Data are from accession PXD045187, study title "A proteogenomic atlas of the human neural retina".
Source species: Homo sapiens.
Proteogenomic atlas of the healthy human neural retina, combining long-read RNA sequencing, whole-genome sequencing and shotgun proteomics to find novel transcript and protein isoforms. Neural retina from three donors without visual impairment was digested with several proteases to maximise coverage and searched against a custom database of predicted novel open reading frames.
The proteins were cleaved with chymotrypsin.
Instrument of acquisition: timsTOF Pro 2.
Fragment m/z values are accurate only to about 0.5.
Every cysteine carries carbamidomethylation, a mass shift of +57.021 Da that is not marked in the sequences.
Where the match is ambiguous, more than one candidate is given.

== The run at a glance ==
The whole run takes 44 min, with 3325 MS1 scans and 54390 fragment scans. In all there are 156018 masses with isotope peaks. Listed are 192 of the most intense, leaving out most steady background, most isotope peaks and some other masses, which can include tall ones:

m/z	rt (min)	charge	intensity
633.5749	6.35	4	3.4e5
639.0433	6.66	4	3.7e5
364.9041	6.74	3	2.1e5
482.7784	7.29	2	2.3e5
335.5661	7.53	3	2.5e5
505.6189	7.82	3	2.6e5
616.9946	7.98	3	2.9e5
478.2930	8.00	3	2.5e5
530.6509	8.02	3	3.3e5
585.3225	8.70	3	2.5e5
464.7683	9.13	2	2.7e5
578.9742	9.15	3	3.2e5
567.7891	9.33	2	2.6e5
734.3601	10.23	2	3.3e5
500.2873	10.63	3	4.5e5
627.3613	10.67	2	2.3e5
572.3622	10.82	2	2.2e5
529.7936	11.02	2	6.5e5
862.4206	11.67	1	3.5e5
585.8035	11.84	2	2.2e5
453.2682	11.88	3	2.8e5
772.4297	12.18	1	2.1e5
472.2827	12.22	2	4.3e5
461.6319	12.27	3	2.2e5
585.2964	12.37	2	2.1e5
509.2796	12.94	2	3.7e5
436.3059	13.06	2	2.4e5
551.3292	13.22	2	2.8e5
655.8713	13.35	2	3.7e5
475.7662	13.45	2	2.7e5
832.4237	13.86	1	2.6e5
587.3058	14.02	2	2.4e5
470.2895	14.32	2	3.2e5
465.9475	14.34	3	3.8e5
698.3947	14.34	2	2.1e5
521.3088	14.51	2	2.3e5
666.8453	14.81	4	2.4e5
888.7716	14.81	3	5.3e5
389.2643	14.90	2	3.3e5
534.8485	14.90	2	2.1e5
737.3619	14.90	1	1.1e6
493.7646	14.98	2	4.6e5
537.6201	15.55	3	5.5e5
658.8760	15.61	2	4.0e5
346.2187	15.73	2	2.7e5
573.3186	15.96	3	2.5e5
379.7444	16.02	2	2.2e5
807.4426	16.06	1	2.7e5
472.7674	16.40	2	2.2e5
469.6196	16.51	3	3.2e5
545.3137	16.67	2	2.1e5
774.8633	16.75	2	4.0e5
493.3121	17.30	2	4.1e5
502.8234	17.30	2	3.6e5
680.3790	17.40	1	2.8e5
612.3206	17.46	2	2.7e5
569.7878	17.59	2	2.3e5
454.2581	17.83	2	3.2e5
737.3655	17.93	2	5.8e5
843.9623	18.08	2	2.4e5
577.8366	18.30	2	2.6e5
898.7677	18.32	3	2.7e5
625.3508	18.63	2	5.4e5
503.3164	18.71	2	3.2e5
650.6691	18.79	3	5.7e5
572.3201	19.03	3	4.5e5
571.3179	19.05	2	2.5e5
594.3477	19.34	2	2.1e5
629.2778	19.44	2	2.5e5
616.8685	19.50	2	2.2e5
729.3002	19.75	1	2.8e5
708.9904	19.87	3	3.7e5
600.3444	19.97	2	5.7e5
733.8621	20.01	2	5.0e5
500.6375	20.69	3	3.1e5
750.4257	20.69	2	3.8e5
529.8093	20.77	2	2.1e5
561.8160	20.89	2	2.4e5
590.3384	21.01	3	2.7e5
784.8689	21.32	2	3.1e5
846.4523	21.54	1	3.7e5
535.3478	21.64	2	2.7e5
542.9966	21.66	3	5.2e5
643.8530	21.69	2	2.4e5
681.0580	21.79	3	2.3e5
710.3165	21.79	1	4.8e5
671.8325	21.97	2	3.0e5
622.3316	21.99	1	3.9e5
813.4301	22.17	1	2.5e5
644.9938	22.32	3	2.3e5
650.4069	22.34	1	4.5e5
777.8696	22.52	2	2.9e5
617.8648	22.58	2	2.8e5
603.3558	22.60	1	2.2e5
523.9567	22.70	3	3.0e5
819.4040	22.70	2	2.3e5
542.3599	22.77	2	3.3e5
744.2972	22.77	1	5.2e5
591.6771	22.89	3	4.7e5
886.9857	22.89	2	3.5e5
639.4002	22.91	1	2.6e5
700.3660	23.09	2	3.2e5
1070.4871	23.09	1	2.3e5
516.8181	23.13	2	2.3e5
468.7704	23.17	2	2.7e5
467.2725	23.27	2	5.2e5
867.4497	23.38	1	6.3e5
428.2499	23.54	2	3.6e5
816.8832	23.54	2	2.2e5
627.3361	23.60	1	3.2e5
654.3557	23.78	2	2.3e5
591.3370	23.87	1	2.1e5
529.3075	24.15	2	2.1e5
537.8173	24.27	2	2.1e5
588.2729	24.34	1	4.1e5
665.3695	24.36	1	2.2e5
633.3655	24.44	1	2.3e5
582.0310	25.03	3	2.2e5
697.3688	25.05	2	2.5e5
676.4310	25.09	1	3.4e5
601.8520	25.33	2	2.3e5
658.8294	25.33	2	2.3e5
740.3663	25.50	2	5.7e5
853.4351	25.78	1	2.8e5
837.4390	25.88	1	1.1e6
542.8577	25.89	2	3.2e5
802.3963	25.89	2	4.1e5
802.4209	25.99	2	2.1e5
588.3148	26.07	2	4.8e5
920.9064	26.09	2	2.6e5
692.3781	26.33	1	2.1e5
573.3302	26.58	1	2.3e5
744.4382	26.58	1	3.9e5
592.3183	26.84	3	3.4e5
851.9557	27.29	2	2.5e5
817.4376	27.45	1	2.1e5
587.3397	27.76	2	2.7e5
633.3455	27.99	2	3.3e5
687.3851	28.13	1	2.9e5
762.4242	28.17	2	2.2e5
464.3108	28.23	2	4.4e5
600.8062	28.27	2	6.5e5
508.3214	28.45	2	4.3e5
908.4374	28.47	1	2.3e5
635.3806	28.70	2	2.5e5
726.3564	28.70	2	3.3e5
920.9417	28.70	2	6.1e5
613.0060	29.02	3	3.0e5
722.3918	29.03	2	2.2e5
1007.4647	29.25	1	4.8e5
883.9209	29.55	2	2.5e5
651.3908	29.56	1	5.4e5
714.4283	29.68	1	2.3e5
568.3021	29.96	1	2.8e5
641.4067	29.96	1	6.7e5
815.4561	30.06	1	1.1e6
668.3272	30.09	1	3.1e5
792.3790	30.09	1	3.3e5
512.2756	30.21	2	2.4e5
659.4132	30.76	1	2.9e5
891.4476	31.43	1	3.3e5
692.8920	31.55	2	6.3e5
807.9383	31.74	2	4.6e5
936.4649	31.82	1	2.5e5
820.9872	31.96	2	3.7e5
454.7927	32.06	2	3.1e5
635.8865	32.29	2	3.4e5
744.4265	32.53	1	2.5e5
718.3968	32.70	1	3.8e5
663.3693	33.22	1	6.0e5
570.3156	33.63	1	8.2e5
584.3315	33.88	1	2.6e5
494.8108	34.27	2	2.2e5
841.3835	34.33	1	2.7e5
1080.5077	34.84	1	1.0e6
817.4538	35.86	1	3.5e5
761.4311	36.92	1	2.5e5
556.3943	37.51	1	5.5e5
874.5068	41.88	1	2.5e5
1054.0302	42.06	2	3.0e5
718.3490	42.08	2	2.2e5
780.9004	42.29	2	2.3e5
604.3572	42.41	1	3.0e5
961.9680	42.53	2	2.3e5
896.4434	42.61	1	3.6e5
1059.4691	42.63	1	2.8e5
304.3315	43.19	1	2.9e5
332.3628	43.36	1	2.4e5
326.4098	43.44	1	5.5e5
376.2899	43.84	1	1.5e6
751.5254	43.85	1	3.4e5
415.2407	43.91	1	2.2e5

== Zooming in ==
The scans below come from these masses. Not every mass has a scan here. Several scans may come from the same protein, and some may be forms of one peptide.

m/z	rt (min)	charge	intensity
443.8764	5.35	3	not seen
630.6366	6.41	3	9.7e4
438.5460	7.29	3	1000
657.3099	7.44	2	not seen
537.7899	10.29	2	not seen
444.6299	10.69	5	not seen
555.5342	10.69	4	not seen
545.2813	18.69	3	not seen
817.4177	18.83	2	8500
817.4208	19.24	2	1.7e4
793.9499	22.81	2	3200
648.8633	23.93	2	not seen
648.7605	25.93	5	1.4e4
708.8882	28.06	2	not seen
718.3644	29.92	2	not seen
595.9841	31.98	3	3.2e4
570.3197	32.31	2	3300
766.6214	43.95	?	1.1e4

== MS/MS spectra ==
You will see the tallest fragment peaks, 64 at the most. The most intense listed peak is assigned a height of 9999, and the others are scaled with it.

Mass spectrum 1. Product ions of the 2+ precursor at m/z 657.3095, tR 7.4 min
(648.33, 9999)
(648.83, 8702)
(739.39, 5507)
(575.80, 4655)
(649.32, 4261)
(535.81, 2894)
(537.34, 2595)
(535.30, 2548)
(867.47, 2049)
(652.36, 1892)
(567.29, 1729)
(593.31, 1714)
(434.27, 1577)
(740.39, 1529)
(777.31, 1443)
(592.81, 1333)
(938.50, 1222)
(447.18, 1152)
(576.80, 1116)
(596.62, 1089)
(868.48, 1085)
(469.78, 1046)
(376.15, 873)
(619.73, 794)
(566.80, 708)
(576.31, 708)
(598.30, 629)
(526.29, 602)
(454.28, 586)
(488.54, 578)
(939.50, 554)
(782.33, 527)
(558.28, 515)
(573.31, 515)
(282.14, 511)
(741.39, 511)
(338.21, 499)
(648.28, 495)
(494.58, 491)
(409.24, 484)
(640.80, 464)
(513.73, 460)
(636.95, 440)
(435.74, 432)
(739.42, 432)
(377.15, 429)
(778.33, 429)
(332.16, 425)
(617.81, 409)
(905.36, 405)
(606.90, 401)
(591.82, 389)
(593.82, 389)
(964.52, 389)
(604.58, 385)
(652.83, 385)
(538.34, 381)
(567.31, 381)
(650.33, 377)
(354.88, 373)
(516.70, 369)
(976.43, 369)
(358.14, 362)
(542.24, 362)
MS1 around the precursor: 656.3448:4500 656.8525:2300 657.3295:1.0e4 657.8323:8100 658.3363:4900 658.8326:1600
Ions assigned: 338.21 [y2 +RY]; 409.24 [y3 +A]; 537.34 [y4 +K]; 652.36 [y5 +D]; 739.39 [y6 +S]; 867.47 [y7 +K]; 434.27 [y7^2]; 938.50 [y8 +A]; 469.78 [y8^2]; 535.30 [y9^2 +M]; 592.81 [y10^2 +D]; 376.15 [b3 +EDM]; 447.18 [b4 +A]; 777.31 [b7 +KSD]; 905.36 [b8 +K]; 976.43 [b9 +A]; 358.14 [b3-H2O]; 558.28 [b5-NH3]; 648.33 [precursor-H2O^2]; 538.34 [y4 isotope]; 778.33 [b7 isotope]; 868.48 [y7 isotope]; 939.50 [y8 isotope]
Possible peptides:
#1 EDMAKSDKARY - 99%

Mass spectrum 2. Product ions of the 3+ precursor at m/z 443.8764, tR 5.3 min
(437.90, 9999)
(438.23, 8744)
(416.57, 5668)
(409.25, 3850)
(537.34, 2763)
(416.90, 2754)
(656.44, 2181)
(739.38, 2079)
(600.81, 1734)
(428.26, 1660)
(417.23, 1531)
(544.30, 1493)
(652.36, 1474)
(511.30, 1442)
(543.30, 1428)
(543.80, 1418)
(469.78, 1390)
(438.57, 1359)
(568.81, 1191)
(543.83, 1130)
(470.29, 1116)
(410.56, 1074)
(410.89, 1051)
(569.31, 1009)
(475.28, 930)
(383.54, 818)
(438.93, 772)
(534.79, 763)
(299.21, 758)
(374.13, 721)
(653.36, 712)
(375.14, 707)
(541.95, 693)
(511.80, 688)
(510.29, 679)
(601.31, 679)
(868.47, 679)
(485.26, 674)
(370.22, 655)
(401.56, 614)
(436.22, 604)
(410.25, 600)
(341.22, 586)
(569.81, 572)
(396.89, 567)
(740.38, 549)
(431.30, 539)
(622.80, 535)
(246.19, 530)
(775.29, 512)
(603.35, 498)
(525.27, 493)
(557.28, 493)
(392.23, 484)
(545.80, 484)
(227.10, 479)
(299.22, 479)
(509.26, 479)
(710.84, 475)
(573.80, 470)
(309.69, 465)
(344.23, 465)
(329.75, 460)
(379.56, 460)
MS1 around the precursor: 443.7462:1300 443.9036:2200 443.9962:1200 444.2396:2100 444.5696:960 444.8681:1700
Relative to scan 1, this peptide measures about 16.00 Da heavier. Recurring here: that scan's y3, y4, y5, y6 and y8^2. Shifted by that mass, divided by the ion's charge: scan 1's y9^2 to 543.30, y10^2 to 600.81.
Ions assigned: 409.25 [y3 +ARY]; 537.34 [y4 +K]; 652.36 [y5 +D]; 739.38 [y6 +S]; 370.22 [y6^2]; 469.78 [y8^2 +AK]; 543.30 [y9^2 +M[Oxidation]]; 600.81 [y10^2 +D]; 227.10 [b2-H2O]; 374.13 [b3-H2O]; 437.90 [precursor-H2O^3]; 410.25 [y3 isotope]; 653.36 [y5 isotope]; 740.38 [y6 isotope]
Possible peptides:
#1 EDM[Oxidation]AKSDKARY - 99%

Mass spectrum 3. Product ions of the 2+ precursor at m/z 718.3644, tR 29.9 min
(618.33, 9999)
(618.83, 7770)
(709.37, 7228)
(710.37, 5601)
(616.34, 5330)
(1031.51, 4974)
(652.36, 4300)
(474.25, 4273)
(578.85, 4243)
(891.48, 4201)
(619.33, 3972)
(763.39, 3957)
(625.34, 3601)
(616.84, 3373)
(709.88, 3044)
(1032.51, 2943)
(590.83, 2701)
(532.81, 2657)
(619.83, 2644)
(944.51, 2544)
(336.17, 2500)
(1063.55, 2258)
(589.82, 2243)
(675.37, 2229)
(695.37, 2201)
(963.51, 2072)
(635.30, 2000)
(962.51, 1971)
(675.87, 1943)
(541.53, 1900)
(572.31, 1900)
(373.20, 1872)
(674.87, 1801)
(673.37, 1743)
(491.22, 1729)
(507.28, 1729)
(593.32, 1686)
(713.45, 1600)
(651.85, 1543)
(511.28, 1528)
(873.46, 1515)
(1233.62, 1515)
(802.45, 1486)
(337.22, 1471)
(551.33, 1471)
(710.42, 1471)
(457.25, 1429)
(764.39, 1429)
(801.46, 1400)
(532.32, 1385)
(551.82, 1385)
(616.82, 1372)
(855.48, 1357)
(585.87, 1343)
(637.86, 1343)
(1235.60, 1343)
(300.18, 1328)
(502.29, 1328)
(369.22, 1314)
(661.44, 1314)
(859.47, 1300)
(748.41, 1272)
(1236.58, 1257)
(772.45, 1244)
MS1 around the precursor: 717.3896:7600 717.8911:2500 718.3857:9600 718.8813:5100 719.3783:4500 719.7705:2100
Ions assigned: 336.17 [y2 +MW]; 635.30 [y5 +LGE]; 763.39 [y6 +K]; 891.48 [y7 +K]; 962.51 [y8 +A]; 1063.55 [y9 +T]; 532.32 [y9^2]; 589.82 [y10^2 +D]; 1235.60 [y11 +G]; 618.33 [y11^2]; 674.87 [y12^2 +I]; 373.20 [b4]; 474.25 [b5 +T]; 673.37 [b7 +AK]; 801.46 [b8 +K]; 616.34 [b12^2]; 873.46 [y7-H2O]; 944.51 [y8-H2O]; 709.37 [precursor-H2O^2]; 764.39 [y6 isotope]; 1236.58 [y11 isotope]
Possible peptides:
#1 SIGDTAKKLGEMW - 99%

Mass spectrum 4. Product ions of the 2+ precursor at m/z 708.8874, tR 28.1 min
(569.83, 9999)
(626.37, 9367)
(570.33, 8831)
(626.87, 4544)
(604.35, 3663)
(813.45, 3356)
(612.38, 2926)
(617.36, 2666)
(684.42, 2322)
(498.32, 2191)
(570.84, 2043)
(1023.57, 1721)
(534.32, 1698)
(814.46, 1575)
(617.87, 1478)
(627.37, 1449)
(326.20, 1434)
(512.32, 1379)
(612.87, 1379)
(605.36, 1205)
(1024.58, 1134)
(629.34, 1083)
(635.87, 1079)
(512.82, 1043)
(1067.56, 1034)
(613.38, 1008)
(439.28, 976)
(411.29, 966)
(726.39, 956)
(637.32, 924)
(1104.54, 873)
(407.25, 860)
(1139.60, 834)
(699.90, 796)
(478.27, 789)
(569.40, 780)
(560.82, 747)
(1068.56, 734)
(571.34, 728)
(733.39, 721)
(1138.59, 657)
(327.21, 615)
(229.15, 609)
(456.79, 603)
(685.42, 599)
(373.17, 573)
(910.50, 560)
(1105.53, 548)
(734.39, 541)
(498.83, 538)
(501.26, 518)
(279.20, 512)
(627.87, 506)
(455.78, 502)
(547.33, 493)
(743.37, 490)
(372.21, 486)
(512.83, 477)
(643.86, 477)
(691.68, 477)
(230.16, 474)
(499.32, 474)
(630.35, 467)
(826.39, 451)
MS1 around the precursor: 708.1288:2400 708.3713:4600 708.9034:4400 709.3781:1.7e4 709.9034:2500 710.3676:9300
Ions assigned: 279.20 [y2 +LF]; 604.35 [y5 +PID]; 733.39 [y6 +E]; 1104.54 [y9 +KQD]; 569.40 [b5]; 684.42 [b6 +D]; 813.45 [b7 +E]; 407.25 [b7^2]; 910.50 [b8 +P]; 1023.57 [b9 +I]; 512.32 [b9^2]; 1138.59 [b10 +D]; 569.83 [b10^2]; 626.37 [b11^2 +L]; 699.90 [precursor-H2O^2]; 605.36 [y5 isotope]; 685.42 [b6 isotope]; 814.46 [b7 isotope]; 1024.58 [b9 isotope]; 1105.53 [y9 isotope]
Possible peptides:
#1 AIKKQDEPIDLF - 99%

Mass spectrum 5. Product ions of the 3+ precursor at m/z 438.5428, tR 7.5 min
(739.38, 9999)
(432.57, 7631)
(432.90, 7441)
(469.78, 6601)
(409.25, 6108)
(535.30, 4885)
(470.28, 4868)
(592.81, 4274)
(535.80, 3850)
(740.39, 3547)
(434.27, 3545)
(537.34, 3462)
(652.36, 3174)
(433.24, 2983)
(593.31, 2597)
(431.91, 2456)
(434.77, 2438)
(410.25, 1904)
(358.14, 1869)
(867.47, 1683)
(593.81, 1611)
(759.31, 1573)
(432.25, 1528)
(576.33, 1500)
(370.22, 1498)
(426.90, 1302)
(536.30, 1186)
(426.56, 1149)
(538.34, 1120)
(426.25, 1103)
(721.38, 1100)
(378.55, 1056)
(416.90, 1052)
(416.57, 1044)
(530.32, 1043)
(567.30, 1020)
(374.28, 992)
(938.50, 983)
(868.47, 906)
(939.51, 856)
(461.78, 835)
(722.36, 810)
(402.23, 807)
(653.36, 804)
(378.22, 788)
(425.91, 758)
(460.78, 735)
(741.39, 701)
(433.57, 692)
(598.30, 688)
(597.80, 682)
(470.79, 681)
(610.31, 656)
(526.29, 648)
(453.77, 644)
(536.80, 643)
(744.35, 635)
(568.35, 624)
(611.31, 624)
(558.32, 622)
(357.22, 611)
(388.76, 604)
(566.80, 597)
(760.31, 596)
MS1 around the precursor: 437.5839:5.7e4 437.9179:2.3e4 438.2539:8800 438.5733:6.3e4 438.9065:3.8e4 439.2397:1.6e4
The same neutral mass as scan 1, in a different charge state and at about the same time. The peaks in common include scan 1's y5, y6, y7, y7^2, y8, y8^2, y9^2 and y10^2.
Ions assigned: 409.25 [y3 +ARY]; 537.34 [y4 +K]; 652.36 [y5 +D]; 739.38 [y6 +S]; 370.22 [y6^2]; 867.47 [y7 +K]; 434.27 [y7^2]; 938.50 [y8 +A]; 469.78 [y8^2]; 535.30 [y9^2 +M]; 592.81 [y10^2 +D]; 566.80 [b10^2]; 721.38 [y6-H2O]; 460.78 [y8-H2O^2]; 526.29 [y9-H2O^2]; 358.14 [b3-H2O]; 759.31 [b7-H2O]; 432.57 [precursor-H2O^3]; 410.25 [y3 isotope]; 538.34 [y4 isotope]; 653.36 [y5 isotope]; 740.39 [y6 isotope]; 868.47 [y7 isotope]
Possible peptides:
#1 EDMAKSDKARY - 99%

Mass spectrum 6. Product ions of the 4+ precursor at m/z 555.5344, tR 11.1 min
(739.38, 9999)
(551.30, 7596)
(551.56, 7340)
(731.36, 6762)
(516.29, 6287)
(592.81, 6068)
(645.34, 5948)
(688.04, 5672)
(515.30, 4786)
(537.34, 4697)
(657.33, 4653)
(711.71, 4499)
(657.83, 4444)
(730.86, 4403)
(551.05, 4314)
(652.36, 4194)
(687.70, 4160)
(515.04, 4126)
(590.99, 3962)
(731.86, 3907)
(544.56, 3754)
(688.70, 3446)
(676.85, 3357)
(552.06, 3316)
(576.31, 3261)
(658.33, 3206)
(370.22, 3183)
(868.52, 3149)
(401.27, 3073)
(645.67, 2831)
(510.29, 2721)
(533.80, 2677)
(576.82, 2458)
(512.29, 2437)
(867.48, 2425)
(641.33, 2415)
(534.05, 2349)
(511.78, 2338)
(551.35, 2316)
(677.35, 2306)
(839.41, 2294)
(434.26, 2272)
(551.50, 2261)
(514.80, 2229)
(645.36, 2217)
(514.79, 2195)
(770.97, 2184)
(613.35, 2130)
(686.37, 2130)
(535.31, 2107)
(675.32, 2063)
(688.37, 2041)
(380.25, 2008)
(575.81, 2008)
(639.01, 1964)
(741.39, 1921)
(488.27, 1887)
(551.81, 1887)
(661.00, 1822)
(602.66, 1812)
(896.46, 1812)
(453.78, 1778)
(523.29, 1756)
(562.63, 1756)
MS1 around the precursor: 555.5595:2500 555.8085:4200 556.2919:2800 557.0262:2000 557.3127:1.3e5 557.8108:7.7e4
Compared with scan 5, this peptide measures about 905.50 Da heavier. The peaks in common include scan 5's y4, y5, y6, y7, y9^2 and y10^2.
Ions assigned: 537.34 [y4]; 652.36 [y5 +D]; 739.38 [y6 +S]; 867.48 [y7 +K]; 535.31 [y9^2 +MA]; 592.81 [y10^2 +D]; 657.33 [y11^2 +E]; 730.86 [y12^2 +F]; 645.34 [y16^3]; 688.04 [y17^3 +K]; 711.71 [y18^3 +A]; 380.25 [b7^2]; 453.78 [b8^2 +F]; 575.81 [b10^2 +ED]; 641.33 [b11^2 +M]; 676.85 [b12^2 +A]; 613.35 [b6-H2O]; 551.30 [precursor-H2O^4]
Possible peptides:
#1 SAKEKSKFEDMAKSDKARY - 99%

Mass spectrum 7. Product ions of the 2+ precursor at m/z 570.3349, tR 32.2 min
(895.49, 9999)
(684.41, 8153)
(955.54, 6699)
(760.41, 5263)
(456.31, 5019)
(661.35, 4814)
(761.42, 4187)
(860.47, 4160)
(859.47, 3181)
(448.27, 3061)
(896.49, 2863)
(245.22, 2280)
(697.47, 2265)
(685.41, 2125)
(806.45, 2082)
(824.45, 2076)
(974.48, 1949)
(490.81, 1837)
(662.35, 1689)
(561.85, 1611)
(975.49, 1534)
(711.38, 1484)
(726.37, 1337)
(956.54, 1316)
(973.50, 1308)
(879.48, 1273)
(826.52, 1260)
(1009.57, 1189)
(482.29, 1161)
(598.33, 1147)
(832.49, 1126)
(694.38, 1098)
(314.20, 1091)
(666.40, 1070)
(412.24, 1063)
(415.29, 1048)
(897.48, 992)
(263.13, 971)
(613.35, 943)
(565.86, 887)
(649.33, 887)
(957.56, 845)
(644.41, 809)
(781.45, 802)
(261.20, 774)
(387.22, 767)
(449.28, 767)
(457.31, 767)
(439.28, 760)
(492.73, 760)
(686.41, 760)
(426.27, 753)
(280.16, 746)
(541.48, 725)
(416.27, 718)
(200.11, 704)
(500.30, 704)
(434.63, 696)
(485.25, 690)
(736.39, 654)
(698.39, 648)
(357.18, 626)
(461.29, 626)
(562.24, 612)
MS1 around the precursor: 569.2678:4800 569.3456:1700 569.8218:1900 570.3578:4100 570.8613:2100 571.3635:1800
Ions assigned: 245.22 [y2 +IL]; 456.31 [y4 +PN]; 697.47 [y6 +KI]; 826.52 [y7 +E]; 955.54 [y8 +E]; 314.20 [b3 +ALE]; 684.41 [b6 +EKI]; 781.45 [b7 +P]; 895.49 [b8 +N]; 448.27 [b8^2]; 439.28 [y4-NH3]; 666.40 [b6-H2O]; 415.29 [a4]; 457.31 [y4 isotope]; 685.41 [b6 isotope]; 698.39 [y6 isotope]; 896.49 [b8 isotope]; 956.54 [y8 isotope]
Possible peptides:
#1 ALEEKIPNIL - 95%

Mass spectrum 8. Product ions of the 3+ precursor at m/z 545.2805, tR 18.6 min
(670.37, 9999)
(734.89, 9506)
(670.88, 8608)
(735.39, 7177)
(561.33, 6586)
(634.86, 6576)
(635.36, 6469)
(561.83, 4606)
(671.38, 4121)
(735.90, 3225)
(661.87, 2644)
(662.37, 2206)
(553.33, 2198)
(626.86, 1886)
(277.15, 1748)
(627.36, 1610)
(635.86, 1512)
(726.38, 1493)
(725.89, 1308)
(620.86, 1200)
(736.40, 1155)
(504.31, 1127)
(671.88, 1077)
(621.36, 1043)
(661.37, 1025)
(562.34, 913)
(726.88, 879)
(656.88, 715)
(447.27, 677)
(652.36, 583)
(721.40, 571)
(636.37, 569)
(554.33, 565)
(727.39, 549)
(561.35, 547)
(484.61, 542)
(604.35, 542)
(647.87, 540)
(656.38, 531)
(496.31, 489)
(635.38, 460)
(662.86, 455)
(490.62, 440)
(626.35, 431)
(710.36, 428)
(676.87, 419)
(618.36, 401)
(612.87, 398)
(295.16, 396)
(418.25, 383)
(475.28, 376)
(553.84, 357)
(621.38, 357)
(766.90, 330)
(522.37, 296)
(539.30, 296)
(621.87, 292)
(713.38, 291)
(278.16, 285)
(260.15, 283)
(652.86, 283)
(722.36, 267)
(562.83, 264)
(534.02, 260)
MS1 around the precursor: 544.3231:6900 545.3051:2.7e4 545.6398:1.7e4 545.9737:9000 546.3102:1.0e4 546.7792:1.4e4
Ions assigned: 295.16 [y2 +EF]; 627.36 [y5 +NFA]; 726.38 [y6 +V]; 522.37 [b4]; 561.33 [b10^2]; 634.86 [b11^2 +F]; 670.37 [b12^2 +A]; 734.89 [b13^2 +E]; 277.15 [y2-H2O]; 661.37 [b12-H2O^2]; 725.89 [b13-H2O^2]; 504.31 [b9^2 or b4-H2O]
Possible peptides:
#1 KKKHPDSSVNFAEF - 99%

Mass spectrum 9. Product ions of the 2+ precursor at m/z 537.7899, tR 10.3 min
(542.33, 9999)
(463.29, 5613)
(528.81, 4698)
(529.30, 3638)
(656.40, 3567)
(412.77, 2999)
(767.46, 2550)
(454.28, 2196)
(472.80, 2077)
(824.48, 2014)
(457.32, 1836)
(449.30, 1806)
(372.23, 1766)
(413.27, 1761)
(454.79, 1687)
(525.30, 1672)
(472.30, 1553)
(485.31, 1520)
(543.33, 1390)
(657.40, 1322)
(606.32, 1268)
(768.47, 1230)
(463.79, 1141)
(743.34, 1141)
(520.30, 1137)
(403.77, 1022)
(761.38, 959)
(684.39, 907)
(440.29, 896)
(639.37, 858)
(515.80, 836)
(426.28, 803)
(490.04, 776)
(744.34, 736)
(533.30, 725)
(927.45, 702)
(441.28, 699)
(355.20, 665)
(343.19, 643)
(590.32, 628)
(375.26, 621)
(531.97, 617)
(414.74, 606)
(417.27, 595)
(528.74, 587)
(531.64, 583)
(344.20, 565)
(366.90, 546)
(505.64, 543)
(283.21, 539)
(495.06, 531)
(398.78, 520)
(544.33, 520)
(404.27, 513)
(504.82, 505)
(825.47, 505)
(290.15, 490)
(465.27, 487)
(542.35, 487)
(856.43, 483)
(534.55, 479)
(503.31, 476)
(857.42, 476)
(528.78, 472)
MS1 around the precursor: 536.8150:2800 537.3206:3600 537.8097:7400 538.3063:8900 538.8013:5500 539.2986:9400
Ions assigned: 533.30 [y5]; 590.32 [y6 +G]; 372.23 [b3 +RTN]; 485.31 [b4 +L]; 542.33 [b5 +G]; 639.37 [b6 +P]; 767.46 [b7 +K]; 824.48 [b8 +G]; 412.77 [b8^2]; 463.29 [b9^2 +T]; 290.15 [y3-H2O]; 355.20 [b3-NH3]; 525.30 [b5-NH3]; 457.32 [a4]; 528.81 [precursor-H2O^2]; 768.47 [b7 isotope]; 825.47 [b8 isotope]
Possible peptides:
#1 RTNLGPKGTM - 99%

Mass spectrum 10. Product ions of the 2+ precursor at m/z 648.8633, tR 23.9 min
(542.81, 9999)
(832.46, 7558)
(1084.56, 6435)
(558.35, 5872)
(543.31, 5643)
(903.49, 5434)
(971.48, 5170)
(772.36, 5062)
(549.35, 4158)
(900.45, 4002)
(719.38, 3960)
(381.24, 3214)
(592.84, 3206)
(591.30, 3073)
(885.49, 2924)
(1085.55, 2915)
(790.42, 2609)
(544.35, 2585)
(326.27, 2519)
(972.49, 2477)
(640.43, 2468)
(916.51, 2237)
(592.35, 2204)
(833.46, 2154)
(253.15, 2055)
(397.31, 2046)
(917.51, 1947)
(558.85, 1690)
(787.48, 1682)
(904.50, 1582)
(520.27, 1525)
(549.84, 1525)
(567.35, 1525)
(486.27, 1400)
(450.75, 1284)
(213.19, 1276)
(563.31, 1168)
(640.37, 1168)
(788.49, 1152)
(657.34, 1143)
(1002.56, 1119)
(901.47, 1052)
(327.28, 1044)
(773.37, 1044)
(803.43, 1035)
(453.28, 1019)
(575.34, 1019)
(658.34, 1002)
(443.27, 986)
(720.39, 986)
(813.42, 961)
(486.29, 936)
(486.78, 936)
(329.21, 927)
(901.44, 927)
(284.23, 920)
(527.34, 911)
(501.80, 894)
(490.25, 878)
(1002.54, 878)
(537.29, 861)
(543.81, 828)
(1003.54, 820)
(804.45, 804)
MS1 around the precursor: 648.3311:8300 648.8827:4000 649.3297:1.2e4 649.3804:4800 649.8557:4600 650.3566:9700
Ions assigned: 253.15 [y2 +AY]; 381.24 [y3 +K]; 657.34 [y5 +FE]; 329.21 [y5^2]; 772.36 [y6 +D]; 900.45 [y7 +K]; 450.75 [y7^2]; 971.48 [y8 +A]; 486.27 [y8^2]; 1084.56 [y9 +L]; 542.81 [y9^2]; 213.19 [b2 +IV]; 326.27 [b3 +L]; 397.31 [b4 +A]; 640.43 [b6 +KD]; 787.48 [b7 +F]; 916.51 [b8 +E]; 558.35 [b10^2 +KA]; 773.37 [y6 isotope]; 901.44 [y7 isotope]; 972.49 [y8 isotope]; 1085.55 [y9 isotope]
Possible peptides:
#1 IVLAKDFEKAY - 99%

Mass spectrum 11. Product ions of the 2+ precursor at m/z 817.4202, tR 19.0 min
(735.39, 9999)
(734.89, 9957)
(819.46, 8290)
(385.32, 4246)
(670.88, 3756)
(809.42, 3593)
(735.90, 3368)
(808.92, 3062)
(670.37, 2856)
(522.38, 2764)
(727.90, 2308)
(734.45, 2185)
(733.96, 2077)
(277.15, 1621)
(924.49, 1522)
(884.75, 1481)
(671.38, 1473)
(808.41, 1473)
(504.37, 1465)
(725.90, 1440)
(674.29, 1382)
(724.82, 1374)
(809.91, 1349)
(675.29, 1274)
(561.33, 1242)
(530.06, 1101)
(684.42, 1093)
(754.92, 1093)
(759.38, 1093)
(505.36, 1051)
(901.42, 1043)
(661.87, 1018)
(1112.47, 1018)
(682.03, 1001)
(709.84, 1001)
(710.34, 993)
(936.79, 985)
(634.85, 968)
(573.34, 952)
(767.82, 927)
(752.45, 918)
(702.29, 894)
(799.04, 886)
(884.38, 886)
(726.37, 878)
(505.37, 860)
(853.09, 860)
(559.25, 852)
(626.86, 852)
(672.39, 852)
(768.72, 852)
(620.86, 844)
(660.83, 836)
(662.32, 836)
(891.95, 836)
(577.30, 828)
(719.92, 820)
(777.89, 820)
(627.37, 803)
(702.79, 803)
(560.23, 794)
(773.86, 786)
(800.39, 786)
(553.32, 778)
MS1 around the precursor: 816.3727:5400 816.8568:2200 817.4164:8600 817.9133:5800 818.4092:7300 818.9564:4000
The same neutral mass as scan 8, in a different charge state and at about the same time. Shared peaks include that scan's b4, b13^2, y5 and y6.
Ions assigned: 627.37 [y5]; 726.37 [y6 +V]; 1112.47 [y10]; 385.32 [b3 +KKK]; 522.38 [b4 +H]; 734.45 [b6 +PD]; 734.89 [b13^2]; 277.15 [y2-H2O]; 504.37 [b4-H2O]; 808.41 [precursor-H2O^2]
Possible peptides:
#1 KKKHPDSSVNFAEF - 99%

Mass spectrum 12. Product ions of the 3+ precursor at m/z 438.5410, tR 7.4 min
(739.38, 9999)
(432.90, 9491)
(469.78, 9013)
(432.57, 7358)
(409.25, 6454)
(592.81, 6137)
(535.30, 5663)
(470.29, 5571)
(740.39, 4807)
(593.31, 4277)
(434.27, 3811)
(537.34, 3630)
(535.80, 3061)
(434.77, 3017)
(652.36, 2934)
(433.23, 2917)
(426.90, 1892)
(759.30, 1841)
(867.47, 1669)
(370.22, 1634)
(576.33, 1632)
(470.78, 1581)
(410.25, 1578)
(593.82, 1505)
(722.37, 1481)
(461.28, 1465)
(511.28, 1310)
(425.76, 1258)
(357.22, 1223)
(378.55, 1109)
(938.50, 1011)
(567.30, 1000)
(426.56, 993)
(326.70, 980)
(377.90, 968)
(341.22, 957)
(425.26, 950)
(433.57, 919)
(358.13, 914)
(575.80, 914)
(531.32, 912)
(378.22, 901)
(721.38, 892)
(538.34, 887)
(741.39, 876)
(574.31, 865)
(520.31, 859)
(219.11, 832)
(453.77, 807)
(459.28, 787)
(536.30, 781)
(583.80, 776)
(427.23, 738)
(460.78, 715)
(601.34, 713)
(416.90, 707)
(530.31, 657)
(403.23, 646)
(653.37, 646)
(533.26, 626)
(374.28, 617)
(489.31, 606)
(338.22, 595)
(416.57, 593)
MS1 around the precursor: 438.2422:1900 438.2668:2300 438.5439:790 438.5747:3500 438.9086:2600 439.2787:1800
Same neutral mass as scan 1, in a different charge state and at about the same time. Shared peaks include that scan's y5, y6, y7, y7^2, y8, y8^2, y9^2 and y10^2.
Ions assigned: 338.22 [y2 +RY]; 409.25 [y3 +A]; 537.34 [y4 +K]; 652.36 [y5 +D]; 326.70 [y5^2]; 739.38 [y6 +S]; 370.22 [y6^2]; 867.47 [y7 +K]; 434.27 [y7^2]; 938.50 [y8 +A]; 469.78 [y8^2]; 535.30 [y9^2 +M]; 592.81 [y10^2 +D]; 378.55 [b10^3]; 520.31 [y4-NH3]; 721.38 [y6-H2O]; 722.37 [y6-NH3]; 425.26 [y7-H2O^2]; 460.78 [y8-H2O^2]; 583.80 [y10-H2O^2]; 759.30 [b7-H2O]; 432.90 [precursor-H2O^3]; 410.25 [y3 isotope]; 538.34 [y4 isotope]; 653.37 [y5 isotope]; 740.39 [y6 isotope]
Possible peptides:
#1 EDMAKSDKARY - 99%

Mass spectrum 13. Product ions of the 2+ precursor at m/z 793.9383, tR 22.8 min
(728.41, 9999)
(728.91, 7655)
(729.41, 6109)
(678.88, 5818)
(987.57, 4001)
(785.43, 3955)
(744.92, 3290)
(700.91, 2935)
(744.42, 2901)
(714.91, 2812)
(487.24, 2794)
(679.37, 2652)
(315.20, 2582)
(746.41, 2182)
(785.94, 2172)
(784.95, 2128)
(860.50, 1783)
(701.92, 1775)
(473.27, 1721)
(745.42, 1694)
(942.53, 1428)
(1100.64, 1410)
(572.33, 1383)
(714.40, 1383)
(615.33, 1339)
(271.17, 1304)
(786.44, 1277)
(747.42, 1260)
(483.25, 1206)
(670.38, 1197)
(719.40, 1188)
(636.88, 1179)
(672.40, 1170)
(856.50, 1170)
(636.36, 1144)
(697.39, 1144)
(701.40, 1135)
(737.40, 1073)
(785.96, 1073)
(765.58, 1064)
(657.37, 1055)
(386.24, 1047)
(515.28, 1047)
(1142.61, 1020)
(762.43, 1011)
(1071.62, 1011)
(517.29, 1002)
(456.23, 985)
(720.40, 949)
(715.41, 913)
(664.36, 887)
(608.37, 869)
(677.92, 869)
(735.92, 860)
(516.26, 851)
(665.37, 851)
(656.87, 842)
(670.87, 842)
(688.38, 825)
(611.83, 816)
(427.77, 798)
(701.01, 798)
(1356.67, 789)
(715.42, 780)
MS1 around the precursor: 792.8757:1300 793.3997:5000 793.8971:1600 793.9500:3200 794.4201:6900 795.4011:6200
Ions assigned: 517.29 [y5]; 746.41 [y7 +TK]; 987.57 [y9 +KL]; 1100.64 [y10 +I]; 608.37 [y11^2 +D]; 636.88 [y12^2 +G]; 672.40 [y13^2 +A]; 700.91 [y14^2 +G]; 744.42 [y15^2 +S]; 315.20 [b4]; 487.24 [b6 +GD]; 728.41 [b8 +IK]; 942.53 [b10 +LT]; 1356.67 [b14]; 678.88 [b14^2]; 572.33 [a7]; 784.95 [precursor-H2O^2]; 747.42 [y7 isotope]
Possible peptides:
#1 VSGAGDIKLTKDGNVL - 99%

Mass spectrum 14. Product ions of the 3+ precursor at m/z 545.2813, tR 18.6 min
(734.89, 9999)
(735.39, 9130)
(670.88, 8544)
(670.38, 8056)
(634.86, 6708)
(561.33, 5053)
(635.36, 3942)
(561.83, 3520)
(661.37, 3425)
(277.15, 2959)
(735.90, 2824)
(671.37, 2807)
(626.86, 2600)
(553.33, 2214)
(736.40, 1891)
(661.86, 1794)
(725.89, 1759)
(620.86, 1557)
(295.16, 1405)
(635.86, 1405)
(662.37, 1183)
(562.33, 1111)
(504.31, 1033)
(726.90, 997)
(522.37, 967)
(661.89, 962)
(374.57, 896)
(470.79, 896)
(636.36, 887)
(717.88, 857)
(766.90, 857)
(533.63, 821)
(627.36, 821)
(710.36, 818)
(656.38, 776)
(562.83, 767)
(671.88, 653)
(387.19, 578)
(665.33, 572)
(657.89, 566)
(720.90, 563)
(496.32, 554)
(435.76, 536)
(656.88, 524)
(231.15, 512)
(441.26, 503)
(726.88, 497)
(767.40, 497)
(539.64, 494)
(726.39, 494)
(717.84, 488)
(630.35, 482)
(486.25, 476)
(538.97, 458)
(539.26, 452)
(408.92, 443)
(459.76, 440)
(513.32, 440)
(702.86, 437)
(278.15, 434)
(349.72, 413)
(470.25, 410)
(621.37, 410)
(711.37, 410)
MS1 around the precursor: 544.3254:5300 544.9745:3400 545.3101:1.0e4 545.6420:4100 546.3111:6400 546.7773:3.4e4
Same precursor as scan 8 and at about the same time. Recurring here: scan 8's b4, b10^2, b11^2, b12^2, b13^2, y2, y5 and y6.
Ions assigned: 295.16 [y2 +EF]; 513.32 [y4 +FA]; 627.36 [y5 +N]; 726.39 [y6 +V]; 522.37 [b4]; 561.33 [b10^2]; 634.86 [b11^2 +F]; 670.38 [b12^2 +A]; 734.89 [b13^2 +E]; 277.15 [y2-H2O]; 661.37 [b12-H2O^2]; 504.31 [b9^2 or b4-H2O]
Possible peptides:
#1 KKKHPDSSVNFAEF - 99%

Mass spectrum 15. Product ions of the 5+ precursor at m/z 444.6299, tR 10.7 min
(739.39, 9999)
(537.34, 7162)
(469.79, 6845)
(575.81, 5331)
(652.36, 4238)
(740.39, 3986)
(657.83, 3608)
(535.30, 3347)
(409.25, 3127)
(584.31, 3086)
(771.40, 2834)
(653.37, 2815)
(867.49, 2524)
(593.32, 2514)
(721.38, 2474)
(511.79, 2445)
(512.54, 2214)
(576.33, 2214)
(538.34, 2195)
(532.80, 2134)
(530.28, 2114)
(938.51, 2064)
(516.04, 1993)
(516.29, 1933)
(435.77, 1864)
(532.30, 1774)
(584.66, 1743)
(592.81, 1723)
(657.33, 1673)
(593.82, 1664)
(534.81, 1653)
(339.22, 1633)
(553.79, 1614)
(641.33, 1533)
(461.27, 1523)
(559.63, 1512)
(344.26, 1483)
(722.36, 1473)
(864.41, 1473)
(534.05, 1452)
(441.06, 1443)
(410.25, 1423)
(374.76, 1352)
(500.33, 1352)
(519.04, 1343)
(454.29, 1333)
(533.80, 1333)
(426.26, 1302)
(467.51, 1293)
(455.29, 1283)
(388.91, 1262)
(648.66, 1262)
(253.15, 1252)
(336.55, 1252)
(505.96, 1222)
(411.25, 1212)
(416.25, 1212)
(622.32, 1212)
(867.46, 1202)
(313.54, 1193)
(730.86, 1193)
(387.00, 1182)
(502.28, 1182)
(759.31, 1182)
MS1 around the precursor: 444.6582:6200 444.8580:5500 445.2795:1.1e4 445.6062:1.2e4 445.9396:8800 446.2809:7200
Same neutral mass as scan 6, in a different charge state and at about the same time. Recurring here: that scan's y4, y5, y6, y7, y9^2, y10^2, y11^2 and y12^2.
Ions assigned: 409.25 [y3 +ARY]; 537.34 [y4 +K]; 652.36 [y5 +D]; 739.39 [y6 +S]; 867.49 [y7 +K]; 938.51 [y8 +A]; 469.79 [y8^2]; 535.30 [y9^2 +M]; 592.81 [y10^2 +D]; 657.33 [y11^2 +E]; 730.86 [y12^2 +F]; 416.25 [b4]; 575.81 [b10^2]; 641.33 [b11^2 +M]; 721.38 [y6-H2O]; 516.29 [a5]; 538.34 [y4 isotope]; 740.39 [y6 isotope]
Possible peptides:
#1 SAKEKSKFEDMAKSDKARY - 99%

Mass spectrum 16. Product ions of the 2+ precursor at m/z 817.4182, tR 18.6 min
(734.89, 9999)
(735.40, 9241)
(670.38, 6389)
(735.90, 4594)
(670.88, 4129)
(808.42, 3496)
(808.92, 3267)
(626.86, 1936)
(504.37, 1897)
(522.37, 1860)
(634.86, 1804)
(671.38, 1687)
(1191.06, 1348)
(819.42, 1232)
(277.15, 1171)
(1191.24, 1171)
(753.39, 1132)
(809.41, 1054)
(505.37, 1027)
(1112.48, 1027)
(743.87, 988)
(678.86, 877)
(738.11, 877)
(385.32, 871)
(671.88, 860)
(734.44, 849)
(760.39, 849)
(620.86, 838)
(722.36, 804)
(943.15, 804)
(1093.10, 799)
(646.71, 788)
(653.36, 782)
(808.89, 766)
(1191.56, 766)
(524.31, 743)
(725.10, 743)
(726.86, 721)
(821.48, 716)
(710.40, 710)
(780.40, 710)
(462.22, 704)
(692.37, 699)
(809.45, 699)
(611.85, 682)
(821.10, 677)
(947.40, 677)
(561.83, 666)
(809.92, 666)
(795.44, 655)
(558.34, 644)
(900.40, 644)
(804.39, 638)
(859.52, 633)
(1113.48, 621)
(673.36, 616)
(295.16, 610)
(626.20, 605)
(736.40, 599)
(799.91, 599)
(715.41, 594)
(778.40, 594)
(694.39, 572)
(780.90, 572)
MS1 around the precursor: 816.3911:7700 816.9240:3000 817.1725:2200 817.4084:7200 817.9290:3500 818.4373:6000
Ions assigned: 295.16 [y2 +EF]; 900.40 [y8]; 1112.48 [y10 +PD]; 753.39 [y13^2 +KKH]; 385.32 [b3 +KKK]; 522.37 [b4 +H]; 734.44 [b6 +PD]; 626.86 [b11^2]; 670.38 [b12^2 +S]; 734.89 [b13^2 +E]; 277.15 [y2-H2O]; 626.20 [y5-NH3]; 504.37 [b4-H2O]; 808.42 [precursor-H2O^2]; 1113.48 [y10 isotope]
Possible peptides:
#1 KKKHPDASVNFSEF - 85%
#2 KKKHPDSSVNFAEF - 5%

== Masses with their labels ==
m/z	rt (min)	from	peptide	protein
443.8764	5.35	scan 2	EDM[Oxidation]AKSDKARY	HMGB2
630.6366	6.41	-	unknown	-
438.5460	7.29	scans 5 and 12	EDMAKSDKARY	HMGB2
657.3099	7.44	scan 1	EDMAKSDKARY	HMGB2
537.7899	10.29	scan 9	RTNLGPKGTM	CCT6A (or a close relative)
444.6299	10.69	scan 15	SAKEKSKFEDMAKSDKARY	HMGB2
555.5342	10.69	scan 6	SAKEKSKFEDMAKSDKARY	HMGB2
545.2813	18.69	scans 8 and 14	KKKHPDSSVNFAEF	HMGB2
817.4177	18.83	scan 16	KKKHPDASVNFSEF	HMGB1
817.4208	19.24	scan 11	KKKHPDSSVNFAEF	HMGB2
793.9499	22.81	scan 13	VSGAGDIKLTKDGNVL	CCT6A (or a close relative)
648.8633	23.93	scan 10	IVLAKDFEKAY	PSMC4
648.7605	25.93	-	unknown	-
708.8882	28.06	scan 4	AIKKQDEPIDLF	CCT6A
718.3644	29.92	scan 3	SIGDTAKKLGEMW	HMGB2
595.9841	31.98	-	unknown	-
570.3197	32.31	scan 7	ALEEKIPNIL	GSTA4
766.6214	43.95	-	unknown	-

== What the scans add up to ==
- Scans 1, 2, 3, 5, 6, 8, 11, 12, 14 and 15: 4 peptides of High mobility group protein B2 (HMGB2, P26583). These scans cover residues 28-41, 53-71 and 121-133 of its 209 residues.
- Scans 4, 9 and 13: 3 peptides of T-complex protein 1 subunit zeta (CCT6A, P40227). These scans cover residues 35-44, 48-63 and 178-189 of its 531 residues. 2 of the peptides could also come from a close relative.